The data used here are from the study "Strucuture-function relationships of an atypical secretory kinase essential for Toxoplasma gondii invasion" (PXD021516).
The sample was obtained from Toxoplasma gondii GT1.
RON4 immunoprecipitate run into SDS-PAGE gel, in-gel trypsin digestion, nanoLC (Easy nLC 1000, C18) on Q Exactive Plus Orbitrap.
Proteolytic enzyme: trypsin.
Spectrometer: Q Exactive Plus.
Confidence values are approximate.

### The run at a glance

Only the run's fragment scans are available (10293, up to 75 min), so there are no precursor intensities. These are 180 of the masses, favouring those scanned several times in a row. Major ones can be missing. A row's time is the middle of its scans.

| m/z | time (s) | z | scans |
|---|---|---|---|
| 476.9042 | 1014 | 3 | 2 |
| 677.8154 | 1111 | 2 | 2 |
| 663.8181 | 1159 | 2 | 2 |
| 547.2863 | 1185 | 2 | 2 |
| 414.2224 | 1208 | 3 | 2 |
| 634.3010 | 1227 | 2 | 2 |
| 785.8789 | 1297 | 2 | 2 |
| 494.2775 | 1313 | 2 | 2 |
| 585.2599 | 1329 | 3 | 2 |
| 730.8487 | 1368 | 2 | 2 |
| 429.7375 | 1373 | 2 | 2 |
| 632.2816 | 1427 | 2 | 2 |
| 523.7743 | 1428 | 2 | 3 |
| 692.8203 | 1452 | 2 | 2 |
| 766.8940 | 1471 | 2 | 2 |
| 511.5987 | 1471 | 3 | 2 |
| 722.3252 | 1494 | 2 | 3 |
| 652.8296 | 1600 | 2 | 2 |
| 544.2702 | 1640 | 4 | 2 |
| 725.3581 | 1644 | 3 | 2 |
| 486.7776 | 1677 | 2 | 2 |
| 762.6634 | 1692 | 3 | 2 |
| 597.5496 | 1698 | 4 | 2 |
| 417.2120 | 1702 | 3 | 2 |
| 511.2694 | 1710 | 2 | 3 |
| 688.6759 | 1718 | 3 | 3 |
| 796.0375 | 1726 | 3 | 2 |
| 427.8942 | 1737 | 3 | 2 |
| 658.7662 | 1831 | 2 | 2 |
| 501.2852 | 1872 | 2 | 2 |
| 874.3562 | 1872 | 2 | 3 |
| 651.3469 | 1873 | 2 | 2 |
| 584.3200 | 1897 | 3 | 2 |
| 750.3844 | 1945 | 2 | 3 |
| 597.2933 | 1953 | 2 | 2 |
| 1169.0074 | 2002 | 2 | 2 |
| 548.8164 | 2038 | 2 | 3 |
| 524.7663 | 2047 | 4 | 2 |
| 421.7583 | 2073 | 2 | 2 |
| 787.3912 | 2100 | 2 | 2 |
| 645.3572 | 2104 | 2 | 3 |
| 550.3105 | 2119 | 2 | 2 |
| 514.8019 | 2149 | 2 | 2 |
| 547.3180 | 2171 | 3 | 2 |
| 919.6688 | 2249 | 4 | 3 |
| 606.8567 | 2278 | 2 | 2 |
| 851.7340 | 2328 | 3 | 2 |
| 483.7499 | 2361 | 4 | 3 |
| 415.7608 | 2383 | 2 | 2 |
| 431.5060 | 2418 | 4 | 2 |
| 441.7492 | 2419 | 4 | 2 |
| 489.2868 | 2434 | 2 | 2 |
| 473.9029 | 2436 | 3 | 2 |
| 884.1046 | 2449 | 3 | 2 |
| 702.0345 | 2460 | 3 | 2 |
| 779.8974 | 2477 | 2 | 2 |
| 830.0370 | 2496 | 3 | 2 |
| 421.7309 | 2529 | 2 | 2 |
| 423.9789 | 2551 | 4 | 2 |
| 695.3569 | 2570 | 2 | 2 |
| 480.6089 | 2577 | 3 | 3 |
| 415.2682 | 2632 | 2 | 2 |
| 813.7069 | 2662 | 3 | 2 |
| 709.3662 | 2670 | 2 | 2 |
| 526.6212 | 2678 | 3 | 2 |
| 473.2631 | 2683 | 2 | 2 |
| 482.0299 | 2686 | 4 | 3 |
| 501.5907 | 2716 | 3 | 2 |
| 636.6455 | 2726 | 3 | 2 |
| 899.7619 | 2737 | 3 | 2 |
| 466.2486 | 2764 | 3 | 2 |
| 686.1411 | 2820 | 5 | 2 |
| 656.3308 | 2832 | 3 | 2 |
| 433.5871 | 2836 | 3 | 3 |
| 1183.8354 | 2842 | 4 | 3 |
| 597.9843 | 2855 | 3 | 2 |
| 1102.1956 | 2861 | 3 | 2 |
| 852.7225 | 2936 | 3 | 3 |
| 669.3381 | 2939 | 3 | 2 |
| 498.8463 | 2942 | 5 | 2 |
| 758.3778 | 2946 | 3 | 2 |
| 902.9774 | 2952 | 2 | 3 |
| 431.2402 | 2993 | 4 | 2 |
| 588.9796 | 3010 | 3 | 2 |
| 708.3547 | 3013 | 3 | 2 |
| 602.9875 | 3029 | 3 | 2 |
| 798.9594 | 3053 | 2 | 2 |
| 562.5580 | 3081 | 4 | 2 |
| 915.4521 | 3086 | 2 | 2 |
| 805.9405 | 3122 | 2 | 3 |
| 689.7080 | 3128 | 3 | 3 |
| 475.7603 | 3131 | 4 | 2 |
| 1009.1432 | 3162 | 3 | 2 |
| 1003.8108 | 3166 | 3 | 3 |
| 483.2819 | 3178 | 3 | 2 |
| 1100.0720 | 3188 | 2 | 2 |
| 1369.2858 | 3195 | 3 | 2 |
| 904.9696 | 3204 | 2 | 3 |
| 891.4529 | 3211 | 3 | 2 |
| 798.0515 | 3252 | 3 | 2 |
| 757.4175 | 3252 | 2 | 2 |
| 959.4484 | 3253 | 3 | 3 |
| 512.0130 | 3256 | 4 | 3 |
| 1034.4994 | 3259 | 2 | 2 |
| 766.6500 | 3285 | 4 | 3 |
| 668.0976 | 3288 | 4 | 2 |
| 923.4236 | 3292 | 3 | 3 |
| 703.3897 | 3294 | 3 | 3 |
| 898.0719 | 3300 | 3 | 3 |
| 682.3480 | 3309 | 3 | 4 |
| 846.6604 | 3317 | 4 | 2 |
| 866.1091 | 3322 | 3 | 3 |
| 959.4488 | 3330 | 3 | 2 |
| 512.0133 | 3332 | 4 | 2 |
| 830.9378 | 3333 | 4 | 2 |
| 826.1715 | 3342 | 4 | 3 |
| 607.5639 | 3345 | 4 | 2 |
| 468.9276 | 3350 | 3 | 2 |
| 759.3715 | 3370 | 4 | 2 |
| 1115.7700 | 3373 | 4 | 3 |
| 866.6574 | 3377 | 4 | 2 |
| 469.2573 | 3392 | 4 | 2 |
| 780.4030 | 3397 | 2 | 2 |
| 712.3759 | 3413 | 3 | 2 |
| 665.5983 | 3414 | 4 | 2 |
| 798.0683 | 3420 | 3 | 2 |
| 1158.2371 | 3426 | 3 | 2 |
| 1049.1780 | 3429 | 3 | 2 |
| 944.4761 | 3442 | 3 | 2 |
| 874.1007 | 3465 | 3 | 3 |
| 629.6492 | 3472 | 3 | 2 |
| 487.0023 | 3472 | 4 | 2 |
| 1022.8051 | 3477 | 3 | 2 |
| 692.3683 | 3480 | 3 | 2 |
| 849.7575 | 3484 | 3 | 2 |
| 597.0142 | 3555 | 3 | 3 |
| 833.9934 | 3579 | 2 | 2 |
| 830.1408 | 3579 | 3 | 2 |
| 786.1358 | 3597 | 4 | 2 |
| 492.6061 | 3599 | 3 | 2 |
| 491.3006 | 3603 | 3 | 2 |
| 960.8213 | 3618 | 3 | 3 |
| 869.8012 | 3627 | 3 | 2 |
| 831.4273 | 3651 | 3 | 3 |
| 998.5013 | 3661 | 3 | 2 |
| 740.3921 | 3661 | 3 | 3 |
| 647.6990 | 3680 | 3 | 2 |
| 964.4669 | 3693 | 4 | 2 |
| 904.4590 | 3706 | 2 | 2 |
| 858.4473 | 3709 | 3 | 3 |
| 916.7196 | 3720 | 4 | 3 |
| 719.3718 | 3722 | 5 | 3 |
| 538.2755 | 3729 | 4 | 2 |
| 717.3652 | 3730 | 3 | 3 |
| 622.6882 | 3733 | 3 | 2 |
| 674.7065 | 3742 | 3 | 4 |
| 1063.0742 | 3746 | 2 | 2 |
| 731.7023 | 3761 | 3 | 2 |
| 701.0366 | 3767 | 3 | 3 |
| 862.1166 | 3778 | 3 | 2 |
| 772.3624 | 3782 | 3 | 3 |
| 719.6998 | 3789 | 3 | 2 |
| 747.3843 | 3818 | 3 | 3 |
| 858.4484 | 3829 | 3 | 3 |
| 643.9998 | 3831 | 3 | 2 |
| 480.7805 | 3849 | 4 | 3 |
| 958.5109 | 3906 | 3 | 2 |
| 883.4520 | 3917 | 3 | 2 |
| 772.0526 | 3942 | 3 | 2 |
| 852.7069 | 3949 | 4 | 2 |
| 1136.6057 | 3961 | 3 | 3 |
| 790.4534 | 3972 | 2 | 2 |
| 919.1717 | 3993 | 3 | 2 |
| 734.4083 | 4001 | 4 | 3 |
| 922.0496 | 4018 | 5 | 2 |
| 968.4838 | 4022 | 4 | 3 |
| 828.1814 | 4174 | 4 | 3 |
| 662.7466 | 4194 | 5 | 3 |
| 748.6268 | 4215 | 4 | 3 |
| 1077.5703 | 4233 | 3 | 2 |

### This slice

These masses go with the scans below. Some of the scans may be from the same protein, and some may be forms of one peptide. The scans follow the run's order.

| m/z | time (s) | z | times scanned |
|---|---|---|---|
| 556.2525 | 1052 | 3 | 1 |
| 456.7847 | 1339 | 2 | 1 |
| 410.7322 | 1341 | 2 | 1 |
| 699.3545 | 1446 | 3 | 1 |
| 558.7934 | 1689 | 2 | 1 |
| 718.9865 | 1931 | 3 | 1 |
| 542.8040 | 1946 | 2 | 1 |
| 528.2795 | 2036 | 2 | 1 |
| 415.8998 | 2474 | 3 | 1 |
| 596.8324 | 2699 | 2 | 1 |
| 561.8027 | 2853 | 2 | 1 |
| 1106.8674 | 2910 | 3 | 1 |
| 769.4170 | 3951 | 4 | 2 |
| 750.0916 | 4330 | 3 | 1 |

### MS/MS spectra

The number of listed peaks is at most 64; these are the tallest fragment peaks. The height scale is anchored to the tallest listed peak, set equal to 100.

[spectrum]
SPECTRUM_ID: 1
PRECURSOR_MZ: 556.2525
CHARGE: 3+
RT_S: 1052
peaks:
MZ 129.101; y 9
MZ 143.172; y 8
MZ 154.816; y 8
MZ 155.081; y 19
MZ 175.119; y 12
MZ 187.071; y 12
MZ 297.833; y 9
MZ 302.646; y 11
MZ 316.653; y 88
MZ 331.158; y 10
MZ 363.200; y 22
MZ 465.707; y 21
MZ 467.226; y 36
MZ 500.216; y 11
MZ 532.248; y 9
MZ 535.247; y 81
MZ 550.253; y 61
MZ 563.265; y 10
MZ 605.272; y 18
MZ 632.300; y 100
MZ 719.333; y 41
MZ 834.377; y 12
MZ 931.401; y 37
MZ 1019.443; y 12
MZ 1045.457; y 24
Best match: QAGEVHGPGDSPGDTSR (strong)
Interpreted peaks: GP internal = 155.081, y1 = 175.119, GE internal = 187.071, b6-18^2+ = 302.646, y6^2+ = 316.653, b7-18^2+ = 331.158, y3 = 363.200, b10-18^2+ = 465.707, b5-18 = 467.226, y5 = 535.247, parent-18^3+ = 550.253, b6-17 = 605.272, y6 = 632.300, y7 = 719.333, y11 = 1045.457

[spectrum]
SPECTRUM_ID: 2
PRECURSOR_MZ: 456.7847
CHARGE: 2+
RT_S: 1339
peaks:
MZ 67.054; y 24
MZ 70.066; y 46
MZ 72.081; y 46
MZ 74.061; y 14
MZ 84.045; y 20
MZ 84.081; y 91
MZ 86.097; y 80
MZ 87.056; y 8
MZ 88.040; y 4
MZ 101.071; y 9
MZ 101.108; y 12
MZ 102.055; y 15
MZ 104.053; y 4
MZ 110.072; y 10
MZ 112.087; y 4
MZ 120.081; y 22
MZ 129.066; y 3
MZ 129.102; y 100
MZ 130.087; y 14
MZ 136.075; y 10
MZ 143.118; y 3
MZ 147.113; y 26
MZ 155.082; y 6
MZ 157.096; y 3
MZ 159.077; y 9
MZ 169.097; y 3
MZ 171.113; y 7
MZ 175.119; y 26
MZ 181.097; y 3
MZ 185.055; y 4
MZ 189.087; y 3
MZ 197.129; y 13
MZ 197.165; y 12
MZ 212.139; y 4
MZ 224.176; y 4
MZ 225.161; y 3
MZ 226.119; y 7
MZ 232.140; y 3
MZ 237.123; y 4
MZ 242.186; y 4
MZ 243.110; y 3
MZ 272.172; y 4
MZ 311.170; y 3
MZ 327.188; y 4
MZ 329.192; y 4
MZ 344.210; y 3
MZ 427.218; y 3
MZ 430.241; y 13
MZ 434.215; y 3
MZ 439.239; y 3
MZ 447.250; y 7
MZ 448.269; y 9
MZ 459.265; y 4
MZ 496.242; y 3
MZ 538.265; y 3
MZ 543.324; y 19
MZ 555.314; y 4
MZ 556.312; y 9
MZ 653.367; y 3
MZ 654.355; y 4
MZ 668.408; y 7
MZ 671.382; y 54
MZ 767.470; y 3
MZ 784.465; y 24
Best match: KIQITGPR (very strong)
Interpreted peaks: immonium P = 70.066, immonium T = 74.061, immonium Q-17 = 84.045, immonium K-17 = 84.081, immonium L/I = 86.097, immonium Q = 101.071, a1 = 101.108, immonium R-17 = 112.087, y1 = 175.119, b2-18 = 224.176, b2-17 = 225.161, b2 = 242.186, y2 = 272.172, y6-18^2+ = 327.188, y3 = 329.192, y4 = 430.241, parent-17^2+ = 448.269, y5 = 543.324, y6-18 = 653.367, y6-17 = 654.355, y6 = 671.382, y7 = 784.465

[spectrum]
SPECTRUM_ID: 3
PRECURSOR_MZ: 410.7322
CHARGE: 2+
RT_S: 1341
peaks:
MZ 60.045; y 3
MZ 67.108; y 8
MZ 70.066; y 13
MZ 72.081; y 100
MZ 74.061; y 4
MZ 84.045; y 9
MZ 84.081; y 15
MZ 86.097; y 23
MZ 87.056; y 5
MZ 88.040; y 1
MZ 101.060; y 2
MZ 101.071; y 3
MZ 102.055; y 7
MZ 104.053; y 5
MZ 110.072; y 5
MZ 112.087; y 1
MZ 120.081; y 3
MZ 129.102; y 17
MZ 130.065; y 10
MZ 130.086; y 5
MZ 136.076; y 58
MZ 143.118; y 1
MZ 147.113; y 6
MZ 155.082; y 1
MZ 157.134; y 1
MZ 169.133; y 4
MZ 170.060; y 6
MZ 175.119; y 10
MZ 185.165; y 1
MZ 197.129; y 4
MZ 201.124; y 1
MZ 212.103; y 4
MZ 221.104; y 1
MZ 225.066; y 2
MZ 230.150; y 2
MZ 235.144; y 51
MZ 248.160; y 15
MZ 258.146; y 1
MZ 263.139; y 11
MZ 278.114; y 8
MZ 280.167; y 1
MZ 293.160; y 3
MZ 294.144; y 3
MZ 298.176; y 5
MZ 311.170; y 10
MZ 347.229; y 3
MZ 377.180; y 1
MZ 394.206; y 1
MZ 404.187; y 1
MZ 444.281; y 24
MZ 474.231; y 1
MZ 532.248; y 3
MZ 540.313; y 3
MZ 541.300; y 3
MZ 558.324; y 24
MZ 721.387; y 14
Best match: VYNPVTK (very strong)
Interpreted peaks: immonium P = 70.066, immonium V = 72.081, immonium T = 74.061, immonium K-17 = 84.081, immonium N = 87.056, y1-18 = 129.102, y1-17 = 130.086, immonium Y = 136.076, y1 = 147.113, PV-28 internal = 169.133, PV internal = 197.129, VT internal = 201.124, NP internal = 212.103, y2-18 = 230.150, a2 = 235.144, y2 = 248.160, b2 = 263.139, YN internal = 278.114, PVT-18 internal = 280.167, PVT internal = 298.176, NPV internal = 311.170, y3 = 347.229, b3 = 377.180, y4 = 444.281, b4 = 474.231, y5-18 = 540.313, y5-17 = 541.300, y5 = 558.324, y6 = 721.387

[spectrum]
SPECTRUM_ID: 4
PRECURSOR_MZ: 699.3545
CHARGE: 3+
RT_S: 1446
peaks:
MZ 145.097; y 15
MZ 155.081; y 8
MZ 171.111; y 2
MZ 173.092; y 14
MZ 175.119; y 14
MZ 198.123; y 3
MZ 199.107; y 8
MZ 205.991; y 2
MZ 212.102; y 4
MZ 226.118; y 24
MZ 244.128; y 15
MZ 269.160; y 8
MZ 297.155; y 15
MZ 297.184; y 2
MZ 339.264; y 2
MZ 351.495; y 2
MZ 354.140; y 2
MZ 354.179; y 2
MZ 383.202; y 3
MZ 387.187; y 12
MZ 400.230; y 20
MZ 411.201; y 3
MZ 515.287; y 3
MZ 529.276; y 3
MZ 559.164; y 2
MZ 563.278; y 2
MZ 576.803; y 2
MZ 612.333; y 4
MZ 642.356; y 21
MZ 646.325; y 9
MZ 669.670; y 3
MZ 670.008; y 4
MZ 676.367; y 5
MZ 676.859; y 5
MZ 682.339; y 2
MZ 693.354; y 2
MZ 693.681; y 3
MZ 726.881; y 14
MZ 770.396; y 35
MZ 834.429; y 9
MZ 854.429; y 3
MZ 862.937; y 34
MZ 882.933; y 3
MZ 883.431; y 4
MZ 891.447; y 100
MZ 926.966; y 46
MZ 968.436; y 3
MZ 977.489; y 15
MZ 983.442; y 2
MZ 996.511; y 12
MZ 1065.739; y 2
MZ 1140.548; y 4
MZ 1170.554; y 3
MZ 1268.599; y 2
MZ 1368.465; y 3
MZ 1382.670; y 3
Best match: AATAGGQSTQARPAADLEPQR (very strong)
Interpreted peaks: AT-28 internal = 145.097, AT-18 internal = 155.081, AT internal = 173.092, y1 = 175.119, b3-18 = 226.118, b3 = 244.128, b4-18 = 297.155, b5-18 = 354.179, y3-17 = 383.202, y3 = 400.230, b6-18 = 411.201, y4 = 529.276, y11^2+ = 612.333, y5 = 642.356, parent-18^3+ = 693.354, parent-17^3+ = 693.681, y13^2+ = 726.881, y14^2+ = 770.396, y15^2+ = 834.429, y16-17^2+ = 854.429, y16^2+ = 862.937, y17-17^2+ = 882.933, y17-17^2+ isotope = 883.431, y17^2+ = 891.447, y18^2+ = 926.966, y19^2+ = 977.489, y9 = 996.511

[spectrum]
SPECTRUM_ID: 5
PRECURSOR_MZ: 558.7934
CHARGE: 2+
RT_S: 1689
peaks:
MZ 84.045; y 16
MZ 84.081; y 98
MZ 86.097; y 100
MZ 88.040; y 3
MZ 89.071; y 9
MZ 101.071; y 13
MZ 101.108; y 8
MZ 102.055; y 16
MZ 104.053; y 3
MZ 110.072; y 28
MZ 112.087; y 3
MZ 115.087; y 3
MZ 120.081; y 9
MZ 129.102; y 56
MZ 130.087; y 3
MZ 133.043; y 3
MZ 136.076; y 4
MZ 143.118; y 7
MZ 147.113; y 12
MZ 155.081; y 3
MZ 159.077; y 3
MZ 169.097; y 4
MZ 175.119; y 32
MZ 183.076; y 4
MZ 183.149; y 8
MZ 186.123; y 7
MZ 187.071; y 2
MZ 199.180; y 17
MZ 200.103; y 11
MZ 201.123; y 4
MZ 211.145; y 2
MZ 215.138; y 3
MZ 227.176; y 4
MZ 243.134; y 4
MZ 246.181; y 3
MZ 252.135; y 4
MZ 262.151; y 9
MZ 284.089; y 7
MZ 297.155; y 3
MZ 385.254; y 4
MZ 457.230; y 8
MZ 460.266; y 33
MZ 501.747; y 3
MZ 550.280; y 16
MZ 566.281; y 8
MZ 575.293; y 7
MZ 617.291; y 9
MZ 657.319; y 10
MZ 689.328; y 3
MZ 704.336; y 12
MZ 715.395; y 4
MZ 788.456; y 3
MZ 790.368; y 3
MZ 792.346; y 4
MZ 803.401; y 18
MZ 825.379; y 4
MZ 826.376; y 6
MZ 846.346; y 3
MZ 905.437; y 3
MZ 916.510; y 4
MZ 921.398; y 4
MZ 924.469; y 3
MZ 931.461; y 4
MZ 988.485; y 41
Best match: KGQVEDWVR (very strong)
Interpreted peaks: immonium E-18 = 84.045, immonium K-17 = 84.081, immonium D = 88.040, immonium Q = 101.071, a1 = 101.108, immonium E = 102.055, immonium R-17 = 112.087, b2-17 = 169.097, y1 = 175.119, b2 = 186.123, b3-17 = 297.155, y7-18^2+ = 457.230, y3 = 460.266, parent-17^2+ = 550.280, y4 = 575.293, b6 = 657.319, y5 = 704.336, y6 = 803.401, b7-18 = 825.379, b7-17 = 826.376, y7 = 931.461, y8 = 988.485

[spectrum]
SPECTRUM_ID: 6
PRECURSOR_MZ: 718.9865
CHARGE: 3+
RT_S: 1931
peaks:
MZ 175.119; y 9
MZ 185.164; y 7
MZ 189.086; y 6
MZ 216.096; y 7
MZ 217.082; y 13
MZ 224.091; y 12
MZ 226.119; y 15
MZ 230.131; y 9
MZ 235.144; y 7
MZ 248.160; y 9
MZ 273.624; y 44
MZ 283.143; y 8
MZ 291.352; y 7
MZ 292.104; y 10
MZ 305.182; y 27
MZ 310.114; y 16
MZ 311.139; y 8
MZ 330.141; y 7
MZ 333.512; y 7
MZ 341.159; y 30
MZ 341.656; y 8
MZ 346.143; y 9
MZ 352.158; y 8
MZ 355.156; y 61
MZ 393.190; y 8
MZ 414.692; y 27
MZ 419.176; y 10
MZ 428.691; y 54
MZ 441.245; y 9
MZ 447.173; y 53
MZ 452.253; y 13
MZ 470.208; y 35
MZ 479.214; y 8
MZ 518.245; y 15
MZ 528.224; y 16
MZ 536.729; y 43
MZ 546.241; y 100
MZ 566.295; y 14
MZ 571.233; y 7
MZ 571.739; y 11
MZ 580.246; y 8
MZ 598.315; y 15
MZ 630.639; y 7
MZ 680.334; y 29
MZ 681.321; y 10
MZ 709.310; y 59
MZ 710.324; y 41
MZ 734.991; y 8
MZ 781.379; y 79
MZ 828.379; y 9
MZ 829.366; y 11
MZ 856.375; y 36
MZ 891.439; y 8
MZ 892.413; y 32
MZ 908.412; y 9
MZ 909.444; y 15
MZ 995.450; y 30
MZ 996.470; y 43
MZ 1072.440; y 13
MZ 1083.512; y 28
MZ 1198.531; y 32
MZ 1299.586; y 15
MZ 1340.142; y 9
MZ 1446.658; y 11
Best match: HGDHVYFTDSSQTNNFGTK (very strong)
Interpreted peaks: TD-28 internal = 189.086, SQ internal = 216.096, TD internal = 217.082, b4^2+ = 224.091, y2 = 248.160, b5^2+ = 273.624, YF-28 internal = 283.143, b3-18 = 292.104, y3 = 305.182, b3 = 310.114, YF internal = 311.139, TNN internal = 330.141, b6^2+ = 355.156, a4 = 419.176, b7^2+ = 428.691, b4 = 447.173, y4 = 452.253, b8-18^2+ = 470.208, b8^2+ = 479.214, a5 = 518.245, b5-18 = 528.224, b9^2+ = 536.729, b5 = 546.241, y5 = 566.295, b10-18^2+ = 571.233, b10^2+ = 580.246, y6 = 680.334, b6 = 709.310, y7 = 781.379, a7 = 828.379, b7 = 856.375, y8-18 = 891.439, y8-17 = 892.413, y8 = 909.444, y9 = 996.470, b9 = 1072.440, y10 = 1083.512, y11 = 1198.531, y12 = 1299.586, y13 = 1446.658

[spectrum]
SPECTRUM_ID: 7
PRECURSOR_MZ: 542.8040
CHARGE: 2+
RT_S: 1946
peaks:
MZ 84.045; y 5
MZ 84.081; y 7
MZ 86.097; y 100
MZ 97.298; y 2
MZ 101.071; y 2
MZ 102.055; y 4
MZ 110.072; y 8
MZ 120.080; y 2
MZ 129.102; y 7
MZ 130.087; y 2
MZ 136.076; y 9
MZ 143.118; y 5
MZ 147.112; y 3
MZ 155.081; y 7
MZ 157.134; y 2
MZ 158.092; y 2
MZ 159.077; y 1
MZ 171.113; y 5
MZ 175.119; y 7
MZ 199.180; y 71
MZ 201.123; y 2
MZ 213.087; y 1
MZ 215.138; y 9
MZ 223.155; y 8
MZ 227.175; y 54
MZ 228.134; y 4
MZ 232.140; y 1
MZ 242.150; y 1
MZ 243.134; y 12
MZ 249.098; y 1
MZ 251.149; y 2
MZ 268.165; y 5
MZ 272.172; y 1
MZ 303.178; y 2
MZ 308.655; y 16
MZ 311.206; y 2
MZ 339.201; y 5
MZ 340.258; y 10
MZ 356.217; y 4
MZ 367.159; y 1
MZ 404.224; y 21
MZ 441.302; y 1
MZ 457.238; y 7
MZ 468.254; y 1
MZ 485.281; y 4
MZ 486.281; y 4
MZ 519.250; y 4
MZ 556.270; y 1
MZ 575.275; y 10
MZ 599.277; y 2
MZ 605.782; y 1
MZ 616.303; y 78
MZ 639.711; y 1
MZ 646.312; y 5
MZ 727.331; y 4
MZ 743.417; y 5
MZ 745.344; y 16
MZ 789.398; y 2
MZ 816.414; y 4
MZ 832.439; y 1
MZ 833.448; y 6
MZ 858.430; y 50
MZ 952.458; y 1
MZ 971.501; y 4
Best match: IILEPDATGR (very strong)
Interpreted peaks: immonium E-18 = 84.045, immonium L/I = 86.097, immonium E = 102.055, y1-17 = 158.092, TG internal = 159.077, y1 = 175.119, a2 = 199.180, PD internal = 213.087, LE-28 internal = 215.138, b2 = 227.175, y2 = 232.140, LE internal = 243.134, y6^2+ = 308.655, b3 = 340.258, ILE internal = 356.217, y4 = 404.224, y5 = 519.250, y6-17 = 599.277, y6 = 616.303, y7-18 = 727.331, y7 = 745.344, y8 = 858.430

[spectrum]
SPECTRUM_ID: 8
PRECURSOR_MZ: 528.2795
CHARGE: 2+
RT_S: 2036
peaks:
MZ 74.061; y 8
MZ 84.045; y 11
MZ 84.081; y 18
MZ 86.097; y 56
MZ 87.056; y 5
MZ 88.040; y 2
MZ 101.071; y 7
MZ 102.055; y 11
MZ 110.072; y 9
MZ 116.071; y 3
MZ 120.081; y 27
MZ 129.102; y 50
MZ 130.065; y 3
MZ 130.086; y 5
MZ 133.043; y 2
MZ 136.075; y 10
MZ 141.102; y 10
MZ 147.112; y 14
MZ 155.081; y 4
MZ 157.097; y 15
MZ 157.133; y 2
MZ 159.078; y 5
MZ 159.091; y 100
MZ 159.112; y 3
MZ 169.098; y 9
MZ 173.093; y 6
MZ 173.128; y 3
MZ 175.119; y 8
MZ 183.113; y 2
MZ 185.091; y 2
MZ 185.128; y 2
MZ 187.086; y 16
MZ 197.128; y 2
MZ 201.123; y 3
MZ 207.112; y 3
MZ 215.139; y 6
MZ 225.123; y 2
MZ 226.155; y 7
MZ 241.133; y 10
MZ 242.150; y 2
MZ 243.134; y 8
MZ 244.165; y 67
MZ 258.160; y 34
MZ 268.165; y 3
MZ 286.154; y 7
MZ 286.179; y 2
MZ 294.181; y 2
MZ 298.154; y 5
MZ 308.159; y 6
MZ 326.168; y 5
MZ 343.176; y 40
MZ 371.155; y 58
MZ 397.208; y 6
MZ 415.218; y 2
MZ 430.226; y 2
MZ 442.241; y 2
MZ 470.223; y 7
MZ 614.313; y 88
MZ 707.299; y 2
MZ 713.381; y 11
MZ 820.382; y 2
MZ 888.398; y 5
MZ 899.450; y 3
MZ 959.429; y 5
Best match: GVWVPSADPK (very strong)
Interpreted peaks: immonium K-17 = 84.081, immonium D = 88.040, a2 = 129.102, y1-17 = 130.086, y1 = 147.112, b2 = 157.097, SA internal = 159.078, immonium W = 159.091, PS internal = 185.091, VP internal = 197.128, y2-18 = 226.155, y2 = 244.165, VW-28 internal = 258.160, VW internal = 286.154, b3 = 343.176, PSAD internal = 371.155, y4 = 430.226, b4 = 442.241, y6 = 614.313, y7 = 713.381

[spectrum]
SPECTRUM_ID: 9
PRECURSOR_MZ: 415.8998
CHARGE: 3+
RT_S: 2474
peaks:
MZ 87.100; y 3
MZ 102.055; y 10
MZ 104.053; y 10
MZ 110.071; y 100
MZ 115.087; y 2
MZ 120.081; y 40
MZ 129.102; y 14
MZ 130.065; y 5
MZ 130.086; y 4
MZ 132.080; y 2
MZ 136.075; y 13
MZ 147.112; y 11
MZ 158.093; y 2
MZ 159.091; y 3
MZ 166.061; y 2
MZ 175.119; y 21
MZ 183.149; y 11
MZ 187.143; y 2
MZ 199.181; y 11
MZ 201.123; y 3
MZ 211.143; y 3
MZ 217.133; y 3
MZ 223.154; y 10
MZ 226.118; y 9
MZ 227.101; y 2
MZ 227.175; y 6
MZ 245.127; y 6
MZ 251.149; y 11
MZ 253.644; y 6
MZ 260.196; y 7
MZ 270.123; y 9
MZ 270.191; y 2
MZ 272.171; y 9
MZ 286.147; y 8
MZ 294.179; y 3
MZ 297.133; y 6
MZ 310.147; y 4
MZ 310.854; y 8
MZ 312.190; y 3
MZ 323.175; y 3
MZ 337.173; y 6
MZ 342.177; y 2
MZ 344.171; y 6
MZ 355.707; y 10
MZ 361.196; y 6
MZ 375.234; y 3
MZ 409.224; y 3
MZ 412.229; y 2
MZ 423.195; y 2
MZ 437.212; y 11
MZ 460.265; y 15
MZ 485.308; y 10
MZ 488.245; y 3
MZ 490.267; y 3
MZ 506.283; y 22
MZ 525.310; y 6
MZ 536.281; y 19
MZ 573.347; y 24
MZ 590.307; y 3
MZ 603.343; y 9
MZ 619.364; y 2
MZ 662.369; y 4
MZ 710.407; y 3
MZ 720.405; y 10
Best match: HLDAVHLVWR (very strong)
Interpreted peaks: immonium H = 110.071, y1-17 = 158.093, immonium W = 159.091, y1 = 175.119, a2 = 223.154, b2 = 251.149, b6^2+ = 337.173, y2-17 = 344.171, y5^2+ = 355.707, y2 = 361.196, DAVH internal = 423.195, b4 = 437.212, y3 = 460.265, b5 = 536.281, y4 = 573.347, y5 = 710.407

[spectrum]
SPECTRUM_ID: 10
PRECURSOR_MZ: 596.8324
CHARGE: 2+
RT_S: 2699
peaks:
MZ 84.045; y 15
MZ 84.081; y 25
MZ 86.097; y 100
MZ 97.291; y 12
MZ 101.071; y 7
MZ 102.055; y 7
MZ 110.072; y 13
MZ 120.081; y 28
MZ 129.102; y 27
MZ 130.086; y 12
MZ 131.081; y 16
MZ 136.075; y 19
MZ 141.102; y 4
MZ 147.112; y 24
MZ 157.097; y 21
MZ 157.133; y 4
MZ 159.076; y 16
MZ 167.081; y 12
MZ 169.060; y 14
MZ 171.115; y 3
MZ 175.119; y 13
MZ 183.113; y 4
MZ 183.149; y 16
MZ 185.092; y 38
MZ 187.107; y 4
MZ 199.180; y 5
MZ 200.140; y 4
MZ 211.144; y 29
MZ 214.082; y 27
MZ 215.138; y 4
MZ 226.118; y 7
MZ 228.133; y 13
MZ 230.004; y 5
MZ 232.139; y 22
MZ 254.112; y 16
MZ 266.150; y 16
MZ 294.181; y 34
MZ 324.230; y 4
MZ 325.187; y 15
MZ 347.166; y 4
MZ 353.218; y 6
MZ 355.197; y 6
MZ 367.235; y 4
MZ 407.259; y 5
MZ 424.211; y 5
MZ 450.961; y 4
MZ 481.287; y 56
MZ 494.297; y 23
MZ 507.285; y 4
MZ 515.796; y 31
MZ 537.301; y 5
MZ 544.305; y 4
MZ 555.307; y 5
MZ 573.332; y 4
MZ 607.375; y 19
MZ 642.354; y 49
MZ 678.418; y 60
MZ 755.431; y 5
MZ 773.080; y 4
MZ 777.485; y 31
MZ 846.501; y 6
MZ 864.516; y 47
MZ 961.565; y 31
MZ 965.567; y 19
Best match: GSSPSVALSIFK (very strong)
Interpreted peaks: immonium K-17 = 84.081, immonium L/I = 86.097, immonium F = 120.081, y1-18 = 129.102, y1-17 = 130.086, y1 = 147.112, SP-28 internal = 157.097, SP-18 internal = 167.081, SP internal = 185.092, SV internal = 187.107, b3-18 = 214.082, y2 = 294.181, PSVA internal = 355.197, y3 = 407.259, y9^2+ = 481.287, y4 = 494.297, y10-18^2+ = 515.796, y5 = 607.375, y6 = 678.418, y7 = 777.485, y8-18 = 846.501, y8 = 864.516, y9 = 961.565

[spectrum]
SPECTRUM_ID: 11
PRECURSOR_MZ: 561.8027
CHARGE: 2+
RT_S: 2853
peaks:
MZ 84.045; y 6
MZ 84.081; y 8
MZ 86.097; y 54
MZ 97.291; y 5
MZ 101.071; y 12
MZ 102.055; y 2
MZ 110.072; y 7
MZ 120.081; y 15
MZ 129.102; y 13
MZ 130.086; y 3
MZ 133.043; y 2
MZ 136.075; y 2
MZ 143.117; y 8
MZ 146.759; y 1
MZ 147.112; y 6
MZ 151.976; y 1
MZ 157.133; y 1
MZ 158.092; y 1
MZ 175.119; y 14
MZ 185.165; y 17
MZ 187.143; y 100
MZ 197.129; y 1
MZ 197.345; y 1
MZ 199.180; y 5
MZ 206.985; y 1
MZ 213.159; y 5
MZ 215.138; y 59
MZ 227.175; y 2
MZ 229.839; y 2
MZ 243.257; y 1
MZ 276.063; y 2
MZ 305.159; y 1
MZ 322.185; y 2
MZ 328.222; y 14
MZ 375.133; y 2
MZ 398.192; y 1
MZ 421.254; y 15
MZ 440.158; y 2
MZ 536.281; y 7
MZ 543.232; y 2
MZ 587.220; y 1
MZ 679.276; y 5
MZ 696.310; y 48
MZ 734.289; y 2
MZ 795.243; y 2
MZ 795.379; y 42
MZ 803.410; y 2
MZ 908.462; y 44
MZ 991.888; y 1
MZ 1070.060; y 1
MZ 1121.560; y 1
Best match: TLLVC(cam)DVFR (very strong)
Interpreted peaks: immonium L/I = 86.097, immonium F = 120.081, immonium C(cam) = 133.043, y1-17 = 158.092, y1 = 175.119, LV-28 internal = 185.165, a2 = 187.143, b2-18 = 197.129, LL-28 internal = 199.180, LV internal = 213.159, b2 = 215.138, LL internal = 227.175, C(cam)D internal = 276.063, y2-17 = 305.159, y2 = 322.185, b3 = 328.222, VC(cam)D internal = 375.133, y6^2+ = 398.192, y3 = 421.254, y4 = 536.281, y5 = 696.310, y6 = 795.379, y7 = 908.462

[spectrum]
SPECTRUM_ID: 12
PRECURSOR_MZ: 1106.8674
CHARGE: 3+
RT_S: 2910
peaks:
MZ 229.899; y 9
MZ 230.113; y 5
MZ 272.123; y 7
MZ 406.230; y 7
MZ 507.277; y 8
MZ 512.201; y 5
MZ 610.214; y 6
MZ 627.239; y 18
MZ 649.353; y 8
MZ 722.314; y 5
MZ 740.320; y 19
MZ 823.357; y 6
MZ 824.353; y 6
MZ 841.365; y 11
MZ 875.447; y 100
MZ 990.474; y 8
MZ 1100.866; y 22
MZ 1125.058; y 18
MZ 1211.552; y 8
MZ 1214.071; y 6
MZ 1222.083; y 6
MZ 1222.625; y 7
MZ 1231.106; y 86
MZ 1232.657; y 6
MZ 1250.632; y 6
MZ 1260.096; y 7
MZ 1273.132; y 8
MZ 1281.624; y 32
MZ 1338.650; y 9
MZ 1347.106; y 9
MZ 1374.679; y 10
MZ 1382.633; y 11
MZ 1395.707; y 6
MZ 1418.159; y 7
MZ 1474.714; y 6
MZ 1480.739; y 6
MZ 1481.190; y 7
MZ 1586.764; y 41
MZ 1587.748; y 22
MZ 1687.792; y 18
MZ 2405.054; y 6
Best match: QTEGNNLTPDSC(cam)SRPLGLQFLDPEAATGTTK (strong)
Interpreted peaks: b2 = 230.113, EAA internal = 272.123, y4 = 406.230, y5 = 507.277, b5-18 = 512.201, b6-17 = 627.239, y7 = 649.353, b7-17 = 740.320, b8-17 = 841.365, y9 = 875.447, y10 = 990.474, parent-18^3+ = 1100.866, y21^2+ = 1125.058, b22-17^2+ = 1214.071, y23-18^2+ = 1222.083, y23^2+ = 1231.106, y12 = 1250.632, y24-17^2+ = 1273.132, y24^2+ = 1281.624, y28^2+ = 1480.739, b30^2+ = 1586.764

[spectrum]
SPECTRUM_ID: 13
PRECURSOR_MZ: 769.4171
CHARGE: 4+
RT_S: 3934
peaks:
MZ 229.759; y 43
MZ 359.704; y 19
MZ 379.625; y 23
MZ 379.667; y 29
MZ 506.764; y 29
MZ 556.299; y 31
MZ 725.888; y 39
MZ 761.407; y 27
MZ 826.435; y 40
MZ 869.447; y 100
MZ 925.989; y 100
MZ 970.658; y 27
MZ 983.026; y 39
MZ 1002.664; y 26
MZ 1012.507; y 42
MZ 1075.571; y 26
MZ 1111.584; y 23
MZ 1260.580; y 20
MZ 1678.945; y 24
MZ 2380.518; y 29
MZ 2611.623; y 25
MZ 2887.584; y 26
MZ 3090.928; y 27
Best match: RLQGPSPFEVLLSEAGGQRPYFSNALLK (weak)
Interpreted peaks: b7-18^2+ = 359.704, b9^2+ = 506.764, b10^2+ = 556.299, y13^2+ = 725.888, y14^2+ = 761.407, y16^2+ = 869.447, y17^2+ = 925.989, b9 = 1012.507, b10 = 1111.584

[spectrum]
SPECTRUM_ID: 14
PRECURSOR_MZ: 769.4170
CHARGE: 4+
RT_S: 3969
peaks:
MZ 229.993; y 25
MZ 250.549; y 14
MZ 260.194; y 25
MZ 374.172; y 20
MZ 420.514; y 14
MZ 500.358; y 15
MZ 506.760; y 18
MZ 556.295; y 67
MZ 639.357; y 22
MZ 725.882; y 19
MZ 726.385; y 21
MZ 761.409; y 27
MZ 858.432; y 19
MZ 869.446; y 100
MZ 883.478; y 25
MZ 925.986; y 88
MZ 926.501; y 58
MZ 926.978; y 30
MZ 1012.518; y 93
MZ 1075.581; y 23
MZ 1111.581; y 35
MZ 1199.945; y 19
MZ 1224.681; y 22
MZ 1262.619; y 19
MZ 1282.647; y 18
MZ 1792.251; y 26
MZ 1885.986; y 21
Best match: RLQGPSPFEVLLSEAGGQRPYFSNALLK (strong)
Interpreted peaks: y2 = 260.194, PFE internal = 374.172, b9^2+ = 506.760, b10^2+ = 556.295, b6 = 639.357, y13^2+ = 725.882, y13^2+ isotope = 726.385, y14^2+ = 761.409, y16^2+ = 869.446, b8 = 883.478, y17^2+ = 925.986, b9 = 1012.518, b10 = 1111.581, b11 = 1224.681

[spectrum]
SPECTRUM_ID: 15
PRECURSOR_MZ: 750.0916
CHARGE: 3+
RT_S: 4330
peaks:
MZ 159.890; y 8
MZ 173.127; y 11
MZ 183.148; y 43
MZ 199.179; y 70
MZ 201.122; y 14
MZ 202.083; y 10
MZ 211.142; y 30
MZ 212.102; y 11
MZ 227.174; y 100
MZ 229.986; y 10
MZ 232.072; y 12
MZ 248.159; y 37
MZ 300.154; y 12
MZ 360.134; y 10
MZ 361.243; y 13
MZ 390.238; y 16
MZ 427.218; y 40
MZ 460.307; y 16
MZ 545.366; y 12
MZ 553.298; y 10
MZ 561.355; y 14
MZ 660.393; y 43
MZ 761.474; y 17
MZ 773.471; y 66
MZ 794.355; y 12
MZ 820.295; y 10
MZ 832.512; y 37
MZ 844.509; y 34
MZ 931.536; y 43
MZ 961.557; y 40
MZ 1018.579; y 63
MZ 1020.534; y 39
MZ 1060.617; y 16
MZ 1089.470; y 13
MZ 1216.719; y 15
Best match: ILYPLTDFGPLSSALDALLTK (strong)
Interpreted peaks: LS-28 internal = 173.127, PL-28 internal = 183.148, a2 = 199.179, LS internal = 201.122, PL internal = 211.142, b2 = 227.174, y2 = 248.159, ALD internal = 300.154, y3 = 361.243, b3 = 390.238, PLTD internal = 427.218, y5 = 545.366, y6 = 660.393, y7 = 773.471, y8 = 844.509, y9 = 931.536, y10 = 1018.579, b9 = 1020.534

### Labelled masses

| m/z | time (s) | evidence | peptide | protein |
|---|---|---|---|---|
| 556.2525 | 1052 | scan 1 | QAGEVHGPGDSPGDTSR | Calreticulin family protein (S7W7V0) |
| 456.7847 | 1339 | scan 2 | KIQITGPR | Strictosidine synthase subfamily protein (S7UPV6) |
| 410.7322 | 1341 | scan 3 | VYNPVTK | Calreticulin family protein (S7W7V0) |
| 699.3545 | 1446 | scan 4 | AATAGGQSTQARPAADLEPQR | Calreticulin family protein (S7W7V0) |
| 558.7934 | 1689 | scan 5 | KGQVEDWVR | Strictosidine synthase subfamily protein (S7UPV6) |
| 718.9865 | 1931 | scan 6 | HGDHVYFTDSSQTNNFGTK | Strictosidine synthase subfamily protein (S7UPV6) |
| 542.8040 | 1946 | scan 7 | IILEPDATGR | Strictosidine synthase subfamily protein (S7UPV6) |
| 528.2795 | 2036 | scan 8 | GVWVPSADPK | Calreticulin family protein (S7W7V0) |
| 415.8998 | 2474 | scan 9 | HLDAVHLVWR | Calreticulin family protein (S7W7V0) |
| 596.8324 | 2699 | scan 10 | GSSPSVALSIFK | Strictosidine synthase subfamily protein (S7UPV6) |
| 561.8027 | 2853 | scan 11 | TLLVC(cam)DVFR | Strictosidine synthase subfamily protein (S7UPV6) |
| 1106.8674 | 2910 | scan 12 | QTEGNNLTPDSC(cam)SRPLGLQFLDPEAATGTTK | Strictosidine synthase subfamily protein (S7UPV6) |
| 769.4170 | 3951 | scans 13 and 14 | RLQGPSPFEVLLSEAGGQRPYFSNALLK | Strictosidine synthase subfamily protein (S7UPV6) |
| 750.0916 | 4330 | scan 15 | ILYPLTDFGPLSSALDALLTK | Strictosidine synthase subfamily protein (S7UPV6) |

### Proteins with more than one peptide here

- Scans 1, 3, 4, 8 and 9: 5 peptides of Calreticulin family protein (TGGT1_310320, S7W7V0). These scans cover residues 122-159, 213-222, 330-336 and 486-495 of its 578 residues.
- Scans 2, 5, 6, 7, 10, 11, 12, 14 and 15: 9 peptides of Strictosidine synthase subfamily protein (TGGT1_289580, S7UPV6). These scans cover residues 122-161, 176-222, 225-234, 279-295, 328-339 and 360-380 of its 456 residues. Scan 13 may belong here too.